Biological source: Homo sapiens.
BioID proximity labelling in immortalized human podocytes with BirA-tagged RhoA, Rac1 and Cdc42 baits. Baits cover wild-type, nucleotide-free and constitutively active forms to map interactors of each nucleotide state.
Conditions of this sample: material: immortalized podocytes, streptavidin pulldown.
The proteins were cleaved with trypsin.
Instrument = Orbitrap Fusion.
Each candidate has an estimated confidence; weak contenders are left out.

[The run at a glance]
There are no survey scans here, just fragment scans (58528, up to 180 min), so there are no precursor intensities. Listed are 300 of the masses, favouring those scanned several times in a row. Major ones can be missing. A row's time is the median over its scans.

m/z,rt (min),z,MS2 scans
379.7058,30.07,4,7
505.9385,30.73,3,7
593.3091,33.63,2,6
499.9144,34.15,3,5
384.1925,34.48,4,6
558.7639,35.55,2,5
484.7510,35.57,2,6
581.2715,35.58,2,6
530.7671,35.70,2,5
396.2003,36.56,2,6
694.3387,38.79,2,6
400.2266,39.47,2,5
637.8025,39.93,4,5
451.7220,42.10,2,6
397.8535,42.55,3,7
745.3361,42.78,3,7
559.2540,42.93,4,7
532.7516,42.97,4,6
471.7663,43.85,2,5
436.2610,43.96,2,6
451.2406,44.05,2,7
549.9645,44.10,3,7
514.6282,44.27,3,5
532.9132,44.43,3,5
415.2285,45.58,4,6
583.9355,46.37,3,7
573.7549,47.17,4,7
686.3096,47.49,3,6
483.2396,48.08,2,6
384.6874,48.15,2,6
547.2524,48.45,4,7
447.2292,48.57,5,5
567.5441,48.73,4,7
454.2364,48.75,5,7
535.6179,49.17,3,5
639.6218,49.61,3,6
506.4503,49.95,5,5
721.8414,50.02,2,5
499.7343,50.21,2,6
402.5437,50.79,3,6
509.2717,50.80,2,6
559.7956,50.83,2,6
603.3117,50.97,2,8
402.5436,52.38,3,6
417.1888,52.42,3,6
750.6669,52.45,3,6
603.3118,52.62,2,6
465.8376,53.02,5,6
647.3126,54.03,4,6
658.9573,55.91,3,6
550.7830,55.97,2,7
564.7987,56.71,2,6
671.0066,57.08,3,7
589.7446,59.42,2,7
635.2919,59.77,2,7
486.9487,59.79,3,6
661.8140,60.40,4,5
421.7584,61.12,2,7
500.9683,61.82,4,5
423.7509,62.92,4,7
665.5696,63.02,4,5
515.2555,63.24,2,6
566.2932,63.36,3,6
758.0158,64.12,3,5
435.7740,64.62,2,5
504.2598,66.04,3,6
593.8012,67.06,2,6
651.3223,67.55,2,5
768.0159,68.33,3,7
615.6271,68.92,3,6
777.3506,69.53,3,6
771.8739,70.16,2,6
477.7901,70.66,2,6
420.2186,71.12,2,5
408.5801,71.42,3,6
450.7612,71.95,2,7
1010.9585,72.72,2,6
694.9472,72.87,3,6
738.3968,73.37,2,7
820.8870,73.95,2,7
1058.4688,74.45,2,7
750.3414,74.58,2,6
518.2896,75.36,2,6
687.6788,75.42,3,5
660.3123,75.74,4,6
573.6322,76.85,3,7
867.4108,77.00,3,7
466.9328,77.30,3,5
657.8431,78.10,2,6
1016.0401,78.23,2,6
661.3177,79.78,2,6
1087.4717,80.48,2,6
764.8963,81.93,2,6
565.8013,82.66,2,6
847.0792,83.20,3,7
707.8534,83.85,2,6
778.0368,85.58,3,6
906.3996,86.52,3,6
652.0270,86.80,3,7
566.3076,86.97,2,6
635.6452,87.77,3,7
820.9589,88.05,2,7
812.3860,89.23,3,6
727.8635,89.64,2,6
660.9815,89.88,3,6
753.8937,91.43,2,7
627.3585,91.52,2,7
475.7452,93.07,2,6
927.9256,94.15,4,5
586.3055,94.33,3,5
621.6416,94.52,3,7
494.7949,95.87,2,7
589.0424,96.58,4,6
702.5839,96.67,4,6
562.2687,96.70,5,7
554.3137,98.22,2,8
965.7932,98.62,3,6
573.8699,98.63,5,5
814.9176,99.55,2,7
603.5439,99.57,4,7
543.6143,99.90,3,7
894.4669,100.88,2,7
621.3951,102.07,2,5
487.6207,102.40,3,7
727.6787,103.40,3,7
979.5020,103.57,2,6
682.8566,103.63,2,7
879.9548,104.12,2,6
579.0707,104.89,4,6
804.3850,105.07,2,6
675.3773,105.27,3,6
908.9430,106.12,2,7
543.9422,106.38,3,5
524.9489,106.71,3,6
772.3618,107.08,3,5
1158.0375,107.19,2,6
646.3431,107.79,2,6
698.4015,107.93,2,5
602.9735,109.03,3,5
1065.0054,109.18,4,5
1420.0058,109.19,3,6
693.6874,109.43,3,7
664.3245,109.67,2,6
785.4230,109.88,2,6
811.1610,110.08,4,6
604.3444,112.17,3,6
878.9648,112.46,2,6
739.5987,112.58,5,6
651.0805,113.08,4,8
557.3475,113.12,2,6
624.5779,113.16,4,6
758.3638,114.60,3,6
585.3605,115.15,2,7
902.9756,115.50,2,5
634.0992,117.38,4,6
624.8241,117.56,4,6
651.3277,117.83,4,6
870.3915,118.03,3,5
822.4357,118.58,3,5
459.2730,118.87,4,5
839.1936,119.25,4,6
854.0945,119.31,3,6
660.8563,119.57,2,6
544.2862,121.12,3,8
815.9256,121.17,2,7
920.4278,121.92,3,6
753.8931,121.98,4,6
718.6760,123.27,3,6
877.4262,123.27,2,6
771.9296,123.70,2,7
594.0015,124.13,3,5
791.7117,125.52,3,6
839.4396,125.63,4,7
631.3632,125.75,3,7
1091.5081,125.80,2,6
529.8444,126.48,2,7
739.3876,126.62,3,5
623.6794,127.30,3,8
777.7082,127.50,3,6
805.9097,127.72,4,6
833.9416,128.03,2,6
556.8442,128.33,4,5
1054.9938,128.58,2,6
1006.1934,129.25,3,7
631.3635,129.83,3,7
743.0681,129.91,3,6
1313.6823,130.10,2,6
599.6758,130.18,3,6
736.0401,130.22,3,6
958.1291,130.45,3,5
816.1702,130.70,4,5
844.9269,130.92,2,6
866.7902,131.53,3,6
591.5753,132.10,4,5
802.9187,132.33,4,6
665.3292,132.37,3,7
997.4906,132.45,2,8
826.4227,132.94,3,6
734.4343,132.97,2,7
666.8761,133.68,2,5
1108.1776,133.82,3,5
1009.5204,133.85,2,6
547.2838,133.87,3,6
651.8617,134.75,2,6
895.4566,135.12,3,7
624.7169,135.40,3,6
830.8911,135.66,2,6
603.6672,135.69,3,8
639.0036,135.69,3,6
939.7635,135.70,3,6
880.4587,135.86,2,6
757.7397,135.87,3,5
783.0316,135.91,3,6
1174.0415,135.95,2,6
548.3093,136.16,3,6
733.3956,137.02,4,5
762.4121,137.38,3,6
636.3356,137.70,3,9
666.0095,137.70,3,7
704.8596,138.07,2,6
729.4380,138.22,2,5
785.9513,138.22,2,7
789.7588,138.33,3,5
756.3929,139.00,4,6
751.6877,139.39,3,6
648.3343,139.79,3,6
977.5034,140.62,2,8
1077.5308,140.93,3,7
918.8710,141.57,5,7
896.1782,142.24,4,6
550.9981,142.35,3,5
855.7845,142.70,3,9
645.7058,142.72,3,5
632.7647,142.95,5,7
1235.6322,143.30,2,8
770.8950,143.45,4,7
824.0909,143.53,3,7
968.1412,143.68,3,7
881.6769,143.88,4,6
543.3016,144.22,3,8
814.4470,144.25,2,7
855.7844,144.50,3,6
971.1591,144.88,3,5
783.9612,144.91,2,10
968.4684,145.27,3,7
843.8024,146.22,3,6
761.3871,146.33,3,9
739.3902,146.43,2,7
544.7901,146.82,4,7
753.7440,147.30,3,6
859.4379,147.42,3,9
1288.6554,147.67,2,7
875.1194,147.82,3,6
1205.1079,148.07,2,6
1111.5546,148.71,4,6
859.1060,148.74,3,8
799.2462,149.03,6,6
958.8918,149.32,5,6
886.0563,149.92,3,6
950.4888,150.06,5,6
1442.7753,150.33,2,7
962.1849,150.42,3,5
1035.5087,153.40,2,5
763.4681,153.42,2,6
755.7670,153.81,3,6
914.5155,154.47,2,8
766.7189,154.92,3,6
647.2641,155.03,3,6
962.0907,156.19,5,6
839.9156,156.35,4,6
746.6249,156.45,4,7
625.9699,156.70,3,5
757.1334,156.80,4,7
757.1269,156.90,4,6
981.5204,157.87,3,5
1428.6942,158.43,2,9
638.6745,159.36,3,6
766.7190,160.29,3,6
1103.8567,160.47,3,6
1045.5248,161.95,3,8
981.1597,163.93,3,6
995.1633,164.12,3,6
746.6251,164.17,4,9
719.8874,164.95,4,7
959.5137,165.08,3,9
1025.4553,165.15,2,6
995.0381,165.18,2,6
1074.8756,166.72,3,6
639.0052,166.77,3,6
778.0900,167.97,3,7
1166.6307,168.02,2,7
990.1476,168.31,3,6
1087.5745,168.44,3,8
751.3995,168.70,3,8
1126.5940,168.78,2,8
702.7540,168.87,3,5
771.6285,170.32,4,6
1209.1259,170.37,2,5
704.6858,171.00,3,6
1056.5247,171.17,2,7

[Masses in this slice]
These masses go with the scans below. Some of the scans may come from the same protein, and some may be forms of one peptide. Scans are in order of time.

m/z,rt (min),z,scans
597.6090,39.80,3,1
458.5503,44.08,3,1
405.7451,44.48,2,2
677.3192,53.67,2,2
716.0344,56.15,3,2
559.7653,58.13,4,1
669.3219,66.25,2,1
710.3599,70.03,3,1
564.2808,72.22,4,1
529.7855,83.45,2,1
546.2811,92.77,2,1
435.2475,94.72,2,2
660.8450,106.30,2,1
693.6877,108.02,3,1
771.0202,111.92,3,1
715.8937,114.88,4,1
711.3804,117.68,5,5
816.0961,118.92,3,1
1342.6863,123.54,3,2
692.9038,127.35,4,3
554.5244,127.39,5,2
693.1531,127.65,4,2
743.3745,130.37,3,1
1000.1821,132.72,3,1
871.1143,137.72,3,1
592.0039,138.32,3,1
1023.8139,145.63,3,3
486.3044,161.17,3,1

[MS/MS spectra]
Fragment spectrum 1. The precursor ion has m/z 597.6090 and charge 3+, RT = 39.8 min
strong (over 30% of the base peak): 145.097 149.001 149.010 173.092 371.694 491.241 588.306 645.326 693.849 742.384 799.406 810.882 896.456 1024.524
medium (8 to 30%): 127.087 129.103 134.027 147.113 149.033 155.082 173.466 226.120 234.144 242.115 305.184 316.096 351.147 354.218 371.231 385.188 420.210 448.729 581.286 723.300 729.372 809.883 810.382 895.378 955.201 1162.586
Best hit: ATC[Carboxymethyl]APQHGAPGPGPADASK (confidence 0.99)
Source protein: Filamin-A (FLNA, P21333)
Fragment ions: y_1 147.11, y_2 234.14, y_3 305.18, y_4 420.21, y_5 491.24, y_6 588.31, y_7 645.33, y_8 742.38, y_8^2 371.69, y_9 799.41, y_10 896.46, y_10^2 448.73, y_12 1024.52, y_13^2 581.29, y_15^2 693.85, y_16^2 729.37, y_17^2 809.88, b_2 173.09, b_9 895.38, y_1-H2O 129.10, b_2-H2O 155.08, b_3-H2O 316.10, a_2 145.10, internal PQ 226.12, y_17^2+i 810.38

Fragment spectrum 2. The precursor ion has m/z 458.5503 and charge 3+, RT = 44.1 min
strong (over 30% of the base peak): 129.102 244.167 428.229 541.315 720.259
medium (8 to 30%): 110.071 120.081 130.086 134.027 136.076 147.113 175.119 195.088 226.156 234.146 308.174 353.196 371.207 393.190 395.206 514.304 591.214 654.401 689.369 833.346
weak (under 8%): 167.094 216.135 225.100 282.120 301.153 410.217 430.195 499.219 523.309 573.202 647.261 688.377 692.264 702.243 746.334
Best hit: KGDEC[Carboxymethyl]ELLGHSK (confidence 0.99)
Source protein: Elongation factor Tu, mitochondrial (TUFM, P49411)
Fragment ions: y_1 147.11, y_2 234.15, y_3 371.21, y_4 428.23, y_5 541.32, y_6 654.40, b_3 301.15, b_4 430.20, b_5 591.21, b_6 720.26, b_7 833.35, y_1-H2O 129.10, y_1-NH3 130.09, y_2-H2O 216.14, y_3-H2O 353.20, y_4-H2O 410.22, y_5-H2O 523.31, b_5-H2O 573.20, b_6-H2O 702.24, a_6 692.26, internal GH-CO 167.09, internal GH 195.09, internal HS 225.10, internal GHS 282.12, internal LGH 308.17, internal LGHS 395.21, imm H 110.07

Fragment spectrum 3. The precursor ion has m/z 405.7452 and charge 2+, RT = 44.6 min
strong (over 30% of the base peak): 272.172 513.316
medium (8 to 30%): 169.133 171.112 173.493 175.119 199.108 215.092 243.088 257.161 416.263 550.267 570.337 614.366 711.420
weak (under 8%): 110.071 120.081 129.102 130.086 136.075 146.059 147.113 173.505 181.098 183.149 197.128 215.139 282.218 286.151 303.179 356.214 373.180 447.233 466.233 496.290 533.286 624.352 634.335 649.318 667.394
Best hit: VPTPIQR (confidence 0.99)
Source protein: ATP-dependent RNA helicase DDX54 (DDX54, Q8TDD1)
Fragment ions: y_1 175.12, y_2 303.18, y_3 416.26, y_4 513.32, y_4^2 257.16, y_5 614.37, y_6 711.42, y_6^2 356.21, b_2 197.13, y_2-NH3 286.15, y_4-NH3 496.29, a_2 169.13, internal PT-CO 171.11, internal PT-H2O 181.10, internal PT 199.11

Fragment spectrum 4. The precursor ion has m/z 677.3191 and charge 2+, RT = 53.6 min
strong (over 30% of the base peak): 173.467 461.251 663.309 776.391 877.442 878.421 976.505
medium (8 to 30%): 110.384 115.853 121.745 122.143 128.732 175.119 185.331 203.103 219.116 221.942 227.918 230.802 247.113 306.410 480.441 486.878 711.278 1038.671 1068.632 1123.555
Best hit: TEM[Oxidation]VTISDASQR (confidence 0.99)
Source protein: Band 4.1-like protein 2 (EPB41L2, O43491)
Fragment ions: y_1 175.12, y_4 461.25, y_6 663.31, y_7 776.39, y_8 877.44, y_9 976.51, y_10 1123.56, a_2 203.10, internal M[Oxidation]V-CO 219.12, internal M[Oxidation]V 247.11

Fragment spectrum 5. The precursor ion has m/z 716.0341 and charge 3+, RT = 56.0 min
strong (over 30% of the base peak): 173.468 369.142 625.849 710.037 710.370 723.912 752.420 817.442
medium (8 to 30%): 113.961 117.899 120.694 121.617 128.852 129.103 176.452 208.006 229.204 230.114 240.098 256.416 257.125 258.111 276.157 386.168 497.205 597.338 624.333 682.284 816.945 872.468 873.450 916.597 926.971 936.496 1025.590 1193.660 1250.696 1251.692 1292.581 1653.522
Best hit: QEQQEGPVGPAPSRPALQEK (confidence 0.90)
Source protein: ATP-dependent RNA helicase DDX54 (DDX54, Q8TDD1)
Fragment ions: y_2 276.16, y_9 1025.59, y_11 1193.66, y_11^2 597.34, y_12 1250.70, y_12^2 625.85, y_14^2 723.91, y_15^2 752.42, y_16^2 816.95, b_2 258.11, b_3 386.17, y_1-H2O 129.10, y_17-NH3^2 872.47, y_18-NH3^2 936.50, b_2-H2O 240.10, b_3-NH3 369.14, b_4-NH3 497.21, b_6-H2O 682.28, b_18-H2O^2 926.97, a_2 230.11, precursor-H2O^3 710.04, precursor-NH3^3 710.37, internal QQ 257.13, y_16^2+i 817.44, y_12+i 1251.69

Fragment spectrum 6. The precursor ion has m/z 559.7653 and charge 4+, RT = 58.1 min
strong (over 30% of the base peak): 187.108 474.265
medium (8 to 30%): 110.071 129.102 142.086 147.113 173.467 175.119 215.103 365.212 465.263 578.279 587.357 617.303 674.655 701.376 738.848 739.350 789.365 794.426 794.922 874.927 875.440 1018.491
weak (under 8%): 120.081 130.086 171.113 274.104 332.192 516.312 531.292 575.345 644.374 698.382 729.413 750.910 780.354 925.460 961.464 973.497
Best hit: DVGDTC[Carboxymethyl]SVGKKDEEQAALGQK (confidence 0.99)
Source protein: Lysine-rich nucleolar protein 1 (KNOP1, Q1ED39)
Fragment ions: y_1 147.11, y_3 332.19, y_5 516.31, y_6 587.36, y_9 973.50, y_13^2 701.38, y_14^2 750.91, y_15^2 794.43, y_16^2 874.93, y_17^2 925.46, y_17^3 617.30, y_19^3 674.66, b_2 215.10, y_1-H2O 129.10, y_1-NH3 130.09, y_7-NH3 698.38, a_2 187.11, internal LG 171.11, internal GDT 274.10, y_15^2+i 794.92

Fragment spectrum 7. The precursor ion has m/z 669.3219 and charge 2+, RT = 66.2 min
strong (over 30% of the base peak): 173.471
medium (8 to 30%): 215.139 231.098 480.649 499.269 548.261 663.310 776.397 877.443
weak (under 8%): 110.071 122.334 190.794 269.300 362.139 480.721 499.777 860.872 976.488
Against scan 4, the neutral mass is about 15.99 Da lighter. Shared peaks include scan 4's y_6, y_7 and y_8.
Best hit: TEMVTISDASQR (confidence 0.90)
Source protein: Band 4.1-like protein 2 (EPB41L2, O43491)
Fragment ions: y_6 663.31, y_7 776.40, y_8 877.44, b_2 231.10, b_3 362.14

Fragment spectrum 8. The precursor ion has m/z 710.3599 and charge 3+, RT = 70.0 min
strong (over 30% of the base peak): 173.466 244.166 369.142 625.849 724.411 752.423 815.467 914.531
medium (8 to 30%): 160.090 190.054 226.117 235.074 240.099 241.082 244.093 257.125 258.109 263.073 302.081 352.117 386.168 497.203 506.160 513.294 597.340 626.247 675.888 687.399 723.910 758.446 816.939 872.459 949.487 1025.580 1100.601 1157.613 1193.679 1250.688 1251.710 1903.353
Compared with scan 5, the neutral mass is about 17.02 Da lighter. Shared peaks include that scan's y_9, y_11, y_11^2, y_12, y_12^2, y_14^2, y_15^2 and y_16^2. Moved by the same mass: scan 5's b_2 to 241.08, b_3 to 369.14.
Best hit: [Gln->pyro-Glu]-QEQQEGPVGPAPSRPALQEK (confidence 0.90)
Source protein: ATP-dependent RNA helicase DDX54 (DDX54, Q8TDD1)
Fragment ions: y_9 1025.58, y_9^2 513.29, y_11 1193.68, y_11^2 597.34, y_12 1250.69, y_12^2 625.85, y_14^2 723.91, y_15^2 752.42, y_16^2 816.94, b_2 241.08, b_3 369.14, b_4 497.20, b_5 626.25, y_17-NH3^2 872.46, b_3-NH3 352.12, internal EQ-H2O 240.10, internal QQ 257.13, internal EQ 258.11, internal EQQ 386.17, y_14^2+i 724.41
Looks chimeric with: C[Carboxymethyl]TGGEVGATSALAPK (2+, m/z 710.34): y_2 244.17, b_2 263.07, b_5 506.16, y_8 758.45, y_9 815.47, y_10 914.53, y_12 1100.60

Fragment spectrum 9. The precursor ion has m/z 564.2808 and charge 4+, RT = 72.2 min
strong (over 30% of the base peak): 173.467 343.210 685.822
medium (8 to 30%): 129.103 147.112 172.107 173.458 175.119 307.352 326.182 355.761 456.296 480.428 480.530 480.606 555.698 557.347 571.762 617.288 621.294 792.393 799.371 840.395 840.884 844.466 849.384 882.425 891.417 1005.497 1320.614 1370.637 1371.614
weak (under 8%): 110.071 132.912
Best hit: KGVSTLC[Carboxymethyl]EEHVEPETTLPAR (confidence 0.90)
Source protein: Lysine-rich nucleolar protein 1 (KNOP1, Q1ED39)
Fragment ions: y_1 175.12, y_3 343.21, y_3^2 172.11, y_4 456.30, y_5 557.35, y_15^2 891.42, b_10^2 571.76, b_11^2 621.29, b_12 1370.64, b_12^2 685.82, b_15^2 849.38, y_3-NH3 326.18, y_15-H2O^2 882.43, b_15-H2O^2 840.40, b_15-NH3^2 840.88, imm H 110.07

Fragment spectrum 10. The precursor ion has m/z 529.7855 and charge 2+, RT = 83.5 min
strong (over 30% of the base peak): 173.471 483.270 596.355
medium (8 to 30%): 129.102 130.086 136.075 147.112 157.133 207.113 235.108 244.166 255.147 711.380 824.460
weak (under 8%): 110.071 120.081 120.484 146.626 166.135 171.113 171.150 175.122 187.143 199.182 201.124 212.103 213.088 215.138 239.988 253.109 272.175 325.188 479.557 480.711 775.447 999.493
Best hit: AYLDIPNPR (confidence 0.99)
Source protein: Citron Rho-interacting kinase (CIT, O14578)
Fragment ions: y_1 175.12, y_2 272.18, y_4 483.27, y_5 596.36, y_6 711.38, y_7 824.46, b_2 235.11, y_2-NH3 255.15, a_2 207.11, internal PN 212.10, internal IPN 325.19, imm Y 136.08

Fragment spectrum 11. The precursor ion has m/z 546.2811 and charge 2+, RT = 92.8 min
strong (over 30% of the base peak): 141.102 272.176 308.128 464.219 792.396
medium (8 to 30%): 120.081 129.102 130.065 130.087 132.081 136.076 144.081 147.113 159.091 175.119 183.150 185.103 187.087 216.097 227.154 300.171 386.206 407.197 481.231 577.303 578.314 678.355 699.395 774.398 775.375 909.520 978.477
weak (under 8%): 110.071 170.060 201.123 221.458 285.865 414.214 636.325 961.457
Best hit: LWNTLGVC[Carboxymethyl]K (confidence 0.99)
Source protein: Small ribosomal subunit protein RACK1 (RACK1, P63244)
Fragment ions: y_1 147.11, y_2 308.13, y_3 407.20, y_4 464.22, y_5 577.30, y_6 678.36, y_7 792.40, y_8 978.48, b_2 300.17, b_3 414.21, y_1-H2O 129.10, y_1-NH3 130.09, y_7-NH3 775.38, y_8-NH3^2 481.23, a_2 272.18, internal NT 216.10, internal NTLG 386.21, imm W 159.09

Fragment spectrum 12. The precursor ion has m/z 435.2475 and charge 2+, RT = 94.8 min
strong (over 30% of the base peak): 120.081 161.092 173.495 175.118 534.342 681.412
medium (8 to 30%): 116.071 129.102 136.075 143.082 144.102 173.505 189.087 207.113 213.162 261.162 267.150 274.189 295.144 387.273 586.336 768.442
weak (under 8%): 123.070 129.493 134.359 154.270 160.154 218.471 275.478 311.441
Best hit: TSFFLVR (confidence 0.99)
Source protein: ATP-dependent RNA helicase DDX54 (DDX54, Q8TDD1)
Fragment ions: y_1 175.12, y_2 274.19, y_3 387.27, y_4 534.34, y_5 681.41, y_6 768.44, b_2 189.09, a_2 161.09, internal LV 213.16, internal FL 261.16, internal FF-CO 267.15, internal FF 295.14, imm F 120.08

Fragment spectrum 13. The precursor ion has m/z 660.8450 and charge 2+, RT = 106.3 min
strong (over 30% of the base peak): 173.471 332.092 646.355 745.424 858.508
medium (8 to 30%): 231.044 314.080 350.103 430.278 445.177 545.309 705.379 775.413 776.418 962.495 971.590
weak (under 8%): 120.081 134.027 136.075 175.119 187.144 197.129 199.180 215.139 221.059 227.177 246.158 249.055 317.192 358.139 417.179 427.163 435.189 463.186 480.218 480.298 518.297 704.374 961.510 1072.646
Best hit: C[Carboxymethyl]STLIVTDLAAR (confidence 0.99)
Source protein: ATP-dependent RNA helicase DDX54 (DDX54, Q8TDD1)
Fragment ions: y_1 175.12, y_2 246.16, y_3 317.19, y_4 430.28, y_5 545.31, y_6 646.36, y_7 745.42, y_8 858.51, y_9 971.59, y_10 1072.65, b_2 249.06, b_3 350.10, b_4 463.19, b_2-H2O 231.04, b_3-H2O 332.09, b_4-H2O 445.18, a_1 134.03, a_2 221.06, internal TL-CO 187.14, internal TL-H2O 197.13, internal LI-CO 199.18, internal TL 215.14, internal LI 227.18
Looks chimeric with: NDQWAWETLR (2+, m/z 659.81): b_3 358.14, y_4 518.30, y_5 704.37, y_6 775.41

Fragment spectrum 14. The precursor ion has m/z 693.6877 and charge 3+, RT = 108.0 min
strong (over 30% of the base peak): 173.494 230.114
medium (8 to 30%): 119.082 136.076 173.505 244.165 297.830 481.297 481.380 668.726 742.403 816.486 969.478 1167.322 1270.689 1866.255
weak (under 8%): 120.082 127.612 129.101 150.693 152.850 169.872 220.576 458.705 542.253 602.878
Best hit: KKPTTEGFTHDWMVFVR (confidence 0.60)
Source protein: Protein ENL (MLLT1, Q03111), if the peptide is right
Fragment ions: b_2^2 129.10, b_7 742.40, imm F 120.08

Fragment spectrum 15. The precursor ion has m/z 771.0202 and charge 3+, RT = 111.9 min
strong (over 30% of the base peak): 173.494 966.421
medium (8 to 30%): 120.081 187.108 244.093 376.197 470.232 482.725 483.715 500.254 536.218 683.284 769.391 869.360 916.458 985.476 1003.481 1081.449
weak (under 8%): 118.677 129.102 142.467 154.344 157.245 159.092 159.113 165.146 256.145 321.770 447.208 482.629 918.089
Best hit: KGAQDPTAFSVQDPWFC[Carboxymethyl]EAR (confidence 0.90)
Source protein: Lysine-rich nucleolar protein 1 (KNOP1, Q1ED39)
Fragment ions: y_4 536.22, y_5 683.28, y_6 869.36, y_7 966.42, y_7^2 483.72, y_8 1081.45, b_5 500.25, b_8 769.39, b_9 916.46, b_10 1003.48, b_3-H2O^2 120.08, b_8-H2O^2 376.20, b_10-H2O 985.48, internal SV-CO 159.11, internal SV 187.11, internal QD 244.09, imm W 159.09

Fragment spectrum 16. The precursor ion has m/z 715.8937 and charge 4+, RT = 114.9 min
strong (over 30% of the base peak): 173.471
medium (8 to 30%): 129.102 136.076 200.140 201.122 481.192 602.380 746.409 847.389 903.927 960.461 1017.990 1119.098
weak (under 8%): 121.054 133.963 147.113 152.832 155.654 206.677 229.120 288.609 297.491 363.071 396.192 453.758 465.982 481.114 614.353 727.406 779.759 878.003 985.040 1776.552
Best hit: no confident match

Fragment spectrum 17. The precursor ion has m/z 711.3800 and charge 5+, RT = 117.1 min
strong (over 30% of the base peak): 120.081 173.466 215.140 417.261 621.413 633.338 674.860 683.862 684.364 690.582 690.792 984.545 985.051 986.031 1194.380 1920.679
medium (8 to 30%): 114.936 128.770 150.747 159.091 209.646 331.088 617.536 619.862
Best hit: unknown

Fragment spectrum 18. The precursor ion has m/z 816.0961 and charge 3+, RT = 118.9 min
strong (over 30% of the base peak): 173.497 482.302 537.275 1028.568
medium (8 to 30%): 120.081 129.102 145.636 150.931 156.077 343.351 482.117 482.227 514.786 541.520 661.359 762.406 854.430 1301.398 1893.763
Best hit: IFFPGHRESPLHRDLGVPESR (confidence 0.60)
Source protein: Plexin-B1 (PLXNB1, O43157), if the peptide is right
Fragment ions: y_9 1028.57, y_9^2 514.79, y_8-H2O 854.43, imm F 120.08

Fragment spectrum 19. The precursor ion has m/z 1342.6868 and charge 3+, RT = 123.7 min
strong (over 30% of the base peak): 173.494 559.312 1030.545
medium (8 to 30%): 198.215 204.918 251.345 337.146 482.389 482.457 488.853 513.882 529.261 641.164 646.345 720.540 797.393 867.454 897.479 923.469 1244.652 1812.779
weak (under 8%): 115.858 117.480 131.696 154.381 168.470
Best hit: SKPSEPIQPVNTWEISSLPSSTVTSETLPSSLSPSVEK (confidence 0.60)
Source protein: Disks large homolog 1 (DLG1, Q12959), if the peptide is right
Fragment ions: y_5 559.31, y_6 646.35, y_10 1030.55, y_12 1244.65, b_5 529.26, b_8 867.45, b_14^2 797.39

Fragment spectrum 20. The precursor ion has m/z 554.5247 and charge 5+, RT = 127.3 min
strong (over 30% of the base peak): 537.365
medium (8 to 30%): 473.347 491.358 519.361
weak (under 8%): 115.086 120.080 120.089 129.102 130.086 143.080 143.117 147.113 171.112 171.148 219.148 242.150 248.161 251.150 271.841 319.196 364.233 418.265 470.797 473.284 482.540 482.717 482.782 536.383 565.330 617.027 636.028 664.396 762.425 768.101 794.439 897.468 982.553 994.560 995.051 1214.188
Best hit: AAVLLHLLHNVVRPQDQTVVFVATK (confidence 0.90)
Source protein: ATP-dependent RNA helicase DDX54 (DDX54, Q8TDD1)
Fragment ions: y_1 147.11, y_2 248.16, y_3 319.20, y_4 418.27, y_5 565.33, y_6 664.40, y_14^2 794.44, b_2 143.08, b_3 242.15, y_1-H2O 129.10, y_1-NH3 130.09, b_18-H2O^2 994.56, b_18-NH3^2 995.05, a_2 115.09, internal LLH 364.23, imm F 120.08

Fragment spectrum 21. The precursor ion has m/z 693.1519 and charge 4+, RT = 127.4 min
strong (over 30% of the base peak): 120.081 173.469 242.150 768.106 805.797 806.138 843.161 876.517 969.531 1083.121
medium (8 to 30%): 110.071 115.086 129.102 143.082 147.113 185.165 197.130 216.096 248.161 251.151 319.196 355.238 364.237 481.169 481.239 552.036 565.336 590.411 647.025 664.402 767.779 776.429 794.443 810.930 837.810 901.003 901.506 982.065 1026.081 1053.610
Best hit: AAVLLHLLHNVVRPQDQTVVFVATK as its M+1 isotope (confidence 0.55) / AAVLLHLLHN[Deamidated]VVRPQDQTVVFVATK (confidence 0.15)
A deamidated peptide is hard to tell from a heavier isotope of the unmodified one.
Source protein: ATP-dependent RNA helicase DDX54 (DDX54, Q8TDD1), if the peptide is right
Fragment ions (best match): y_1 147.11, y_2 248.16, y_3 319.20, y_5 565.34, y_6 664.40, y_14^2 794.44, y_16^2 901.00, y_17^2 969.53, y_18^2 1026.08, y_22^3 843.16, b_2 143.08, b_3 242.15, b_4 355.24, y_1-H2O 129.10, a_2 115.09, internal LH 251.15, internal LLH 364.24, imm H 110.07, imm F 120.08, y_16^2+i 901.51

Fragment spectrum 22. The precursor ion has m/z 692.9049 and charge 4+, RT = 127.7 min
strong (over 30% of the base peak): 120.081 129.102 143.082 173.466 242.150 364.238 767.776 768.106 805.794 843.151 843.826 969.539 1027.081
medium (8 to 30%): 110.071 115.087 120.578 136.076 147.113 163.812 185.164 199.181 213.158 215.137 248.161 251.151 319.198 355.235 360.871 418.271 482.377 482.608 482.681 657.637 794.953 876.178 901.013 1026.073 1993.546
The same neutral mass as scan 20, at another charge and at about the same time. The peaks in common include scan 20's b_2, b_3, y_1, y_2, y_3 and y_4.
Best hit: AAVLLHLLHNVVRPQDQTVVFVATK (confidence 0.90)
Source protein: ATP-dependent RNA helicase DDX54 (DDX54, Q8TDD1)
Fragment ions: y_1 147.11, y_2 248.16, y_3 319.20, y_4 418.27, y_16^2 901.01, y_17^2 969.54, y_18^2 1026.07, y_20^3 767.78, y_22^3 843.15, y_23^3 876.18, b_2 143.08, b_3 242.15, b_4 355.24, y_1-H2O 129.10, a_2 115.09, internal VL-CO 185.16, internal VL 213.16, internal LH 251.15, internal LLH 364.24, imm H 110.07, imm F 120.08, y_20^3+i 768.11

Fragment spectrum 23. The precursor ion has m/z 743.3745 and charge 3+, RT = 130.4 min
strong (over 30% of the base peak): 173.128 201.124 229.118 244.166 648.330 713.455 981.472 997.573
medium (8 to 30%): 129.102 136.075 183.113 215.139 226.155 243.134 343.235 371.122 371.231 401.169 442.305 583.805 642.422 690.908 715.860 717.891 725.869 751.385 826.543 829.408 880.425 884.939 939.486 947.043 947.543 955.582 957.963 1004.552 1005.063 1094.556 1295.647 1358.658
Best hit: SLLEQDLATYITEC[Carboxymethyl]SSLKR (confidence 0.90)
Source protein: Citron Rho-interacting kinase (CIT, O14578)
Fragment ions: y_6 751.39, y_7 880.43, y_8 981.47, y_9 1094.56, y_11 1358.66, y_14^2 829.41, y_16^2 957.96, b_2 201.12, y_15-NH3^2 884.94, b_2-H2O 183.11, a_2 173.13, imm Y 136.08

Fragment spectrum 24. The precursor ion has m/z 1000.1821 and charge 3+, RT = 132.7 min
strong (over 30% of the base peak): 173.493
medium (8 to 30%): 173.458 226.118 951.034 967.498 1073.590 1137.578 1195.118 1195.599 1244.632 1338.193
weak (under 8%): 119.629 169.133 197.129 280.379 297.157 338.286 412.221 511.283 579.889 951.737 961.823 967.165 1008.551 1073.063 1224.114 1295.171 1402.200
Best hit: VPQSVVDEEDSGLQSTLEASLELRGLAR (confidence 0.90)
Source protein: ATP-dependent RNA helicase DDX54 (DDX54, Q8TDD1)
Fragment ions: y_18^2 951.03, y_19^2 1008.55, y_20^2 1073.06, y_21^2 1137.58, y_22^2 1195.12, y_23^2 1244.63, y_27^3 967.17, b_2 197.13, b_4 412.22, b_5 511.28, a_2 169.13

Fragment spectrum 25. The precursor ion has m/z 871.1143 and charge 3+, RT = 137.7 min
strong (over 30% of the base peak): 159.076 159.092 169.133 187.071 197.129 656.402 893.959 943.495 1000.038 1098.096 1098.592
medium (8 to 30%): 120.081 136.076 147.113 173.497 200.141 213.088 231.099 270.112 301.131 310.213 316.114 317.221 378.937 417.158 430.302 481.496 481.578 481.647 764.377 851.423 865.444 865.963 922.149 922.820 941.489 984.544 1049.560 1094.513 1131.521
Best hit: GEETPVIVGSALC[Carboxymethyl]ALEGRDPELGLK (confidence 0.99)
Source protein: Elongation factor Tu, mitochondrial (TUFM, P49411)
Fragment ions: y_1 147.11, y_3 317.22, y_4 430.30, y_6 656.40, y_9 984.54, y_16^2 865.44, y_17^2 893.96, y_18^2 943.50, y_19^2 1000.04, y_20^2 1049.56, y_21^2 1098.10, b_2 187.07, b_3 316.11, b_4 417.16, a_2 159.08, internal PV-CO 169.13, internal PV 197.13, internal DP 213.09, internal ET 231.10, internal PVI 310.21, y_21^2+i 1098.59

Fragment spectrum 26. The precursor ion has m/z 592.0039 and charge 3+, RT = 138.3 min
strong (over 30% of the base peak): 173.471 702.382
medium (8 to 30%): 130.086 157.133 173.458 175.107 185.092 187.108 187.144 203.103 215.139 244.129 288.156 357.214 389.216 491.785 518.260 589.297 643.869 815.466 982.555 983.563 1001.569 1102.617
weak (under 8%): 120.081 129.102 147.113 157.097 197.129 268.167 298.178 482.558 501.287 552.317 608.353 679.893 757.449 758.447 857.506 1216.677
Best hit: TTLTAAITK[Carboxymethyl]ILAEGGGAK (confidence 0.75)
Source protein: Elongation factor Tu, mitochondrial (TUFM, P49411), if the peptide is right
Fragment ions: y_1 147.11, y_5 389.22, y_6 518.26, y_7 589.30, y_8 702.38, y_9 815.47, y_10 1001.57, y_10^2 501.29, y_11 1102.62, y_12^2 608.35, y_13^2 643.87, b_2 203.10, y_1-H2O 129.10, y_1-NH3 130.09, y_10-H2O 983.56, b_2-H2O 185.09, b_3-H2O 298.18, a_2 175.11, internal TL-CO 187.14, internal TL-H2O 197.13, internal TL 215.14, internal TAA 244.13, internal TK[Carboxymethyl] 288.16, internal LTAA 357.21

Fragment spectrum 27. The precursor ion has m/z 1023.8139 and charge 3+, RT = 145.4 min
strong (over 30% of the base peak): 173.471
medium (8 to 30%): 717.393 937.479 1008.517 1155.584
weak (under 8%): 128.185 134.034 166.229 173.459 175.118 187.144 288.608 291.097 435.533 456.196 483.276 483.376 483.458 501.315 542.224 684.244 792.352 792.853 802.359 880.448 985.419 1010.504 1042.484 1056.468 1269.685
Best hit: AEPPQC[Carboxymethyl]TSLAWSADGQTLFAGYTDNLVR (confidence 0.90)
Source protein: Small ribosomal subunit protein RACK1 (RACK1, P63244)
Fragment ions: y_1 175.12, y_4 501.32, y_6 717.39, y_7 880.45, y_8 937.48, y_9 1008.52, y_10 1155.58, b_9 985.42, b_10 1056.47

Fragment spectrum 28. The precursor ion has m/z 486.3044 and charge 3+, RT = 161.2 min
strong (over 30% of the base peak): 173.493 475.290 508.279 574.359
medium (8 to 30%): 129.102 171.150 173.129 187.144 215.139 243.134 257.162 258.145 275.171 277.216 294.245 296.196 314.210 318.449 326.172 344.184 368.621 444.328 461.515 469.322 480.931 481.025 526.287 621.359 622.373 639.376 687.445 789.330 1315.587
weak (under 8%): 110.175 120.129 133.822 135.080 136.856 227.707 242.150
Best hit: LETILSLLVSLQK (confidence 0.99)
Source protein: Lysine-specific demethylase 5A (KDM5A, P29375)
Fragment ions: y_2 275.17, y_4 475.29, y_5 574.36, y_6 687.45, b_2 243.13, b_3 344.18, y_1-H2O 129.10, y_2-H2O 257.16, y_2-NH3 258.15, b_3-H2O 326.17, b_6-H2O 639.38, a_2 215.14, internal LQ 242.15, internal ILS 314.21

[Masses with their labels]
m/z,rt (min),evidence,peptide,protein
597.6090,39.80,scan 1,ATC[Carboxymethyl]APQHGAPGPGPADASK,FLNA
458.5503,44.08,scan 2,KGDEC[Carboxymethyl]ELLGHSK,TUFM
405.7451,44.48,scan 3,VPTPIQR,DDX54
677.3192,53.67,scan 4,TEM[Oxidation]VTISDASQR,EPB41L2
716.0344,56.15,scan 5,QEQQEGPVGPAPSRPALQEK,DDX54
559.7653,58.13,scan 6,DVGDTC[Carboxymethyl]SVGKKDEEQAALGQK,KNOP1
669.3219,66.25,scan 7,TEMVTISDASQR,EPB41L2
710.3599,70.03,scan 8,[Gln->pyro-Glu]-QEQQEGPVGPAPSRPALQEK,DDX54
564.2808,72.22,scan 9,KGVSTLC[Carboxymethyl]EEHVEPETTLPAR,KNOP1
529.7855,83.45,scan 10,AYLDIPNPR,CIT
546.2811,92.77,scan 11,LWNTLGVC[Carboxymethyl]K,RACK1
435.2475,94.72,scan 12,TSFFLVR,DDX54
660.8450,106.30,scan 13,C[Carboxymethyl]STLIVTDLAAR,DDX54
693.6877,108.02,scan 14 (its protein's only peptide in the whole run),KKPTTEGFTHDWMVFVR (uncertain),"MLLT1, if the peptide is right (rests on one peptide)"
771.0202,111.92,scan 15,KGAQDPTAFSVQDPWFC[Carboxymethyl]EAR,KNOP1
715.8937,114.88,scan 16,unknown,-
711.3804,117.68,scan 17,unknown,-
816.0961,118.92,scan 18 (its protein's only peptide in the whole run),IFFPGHRESPLHRDLGVPESR (uncertain),"PLXNB1, if the peptide is right (rests on one peptide)"
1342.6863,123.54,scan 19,SKPSEPIQPVNTWEISSLPSSTVTSETLPSSLSPSVEK (uncertain),"DLG1, if the peptide is right"
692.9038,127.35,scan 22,AAVLLHLLHNVVRPQDQTVVFVATK,DDX54
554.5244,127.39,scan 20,AAVLLHLLHNVVRPQDQTVVFVATK,DDX54
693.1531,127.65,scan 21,AAVLLHLLHNVVRPQDQTVVFVATK as its M+1 isotope (uncertain),"DDX54, if the peptide is right"
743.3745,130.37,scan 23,SLLEQDLATYITEC[Carboxymethyl]SSLKR,CIT
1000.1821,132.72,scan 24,VPQSVVDEEDSGLQSTLEASLELRGLAR,DDX54
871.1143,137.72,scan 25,GEETPVIVGSALC[Carboxymethyl]ALEGRDPELGLK,TUFM
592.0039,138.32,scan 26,TTLTAAITK[Carboxymethyl]ILAEGGGAK (uncertain),"TUFM, if the peptide is right"
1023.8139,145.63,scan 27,AEPPQC[Carboxymethyl]TSLAWSADGQTLFAGYTDNLVR,RACK1
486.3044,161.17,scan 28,LETILSLLVSLQK,KDM5A

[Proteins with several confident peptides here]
- Scans 2 and 25: 2 peptides of Elongation factor Tu, mitochondrial (TUFM, P49411). These scans cover residues 213-237 and 289-300 of its 455 residues. Scan 26 may belong here too.
- Scans 3, 5, 8, 12, 13, 20, 22 and 24: 6 peptides of ATP-dependent RNA helicase DDX54 (DDX54, Q8TDD1). These scans cover residues 118-124, 313-319, 324-348, 389-400, 483-510 and 612-631 of its 881 residues. Scan 21 may belong here too.
- Scans 6, 9 and 15: 3 peptides of Lysine-rich nucleolar protein 1 (KNOP1, Q1ED39). These scans cover residues 72-91, 156-175 and 179-199 of its 458 residues.
- Scans 10 and 23: 2 peptides of Citron Rho-interacting kinase (CIT, O14578). These scans cover residues 501-519 and 1864-1872 of its 2027 residues.
- Scans 11 and 27: 2 peptides of Small ribosomal subunit protein RACK1 (RACK1, P63244). These scans cover residues 131-139 and 281-308 of its 317 residues.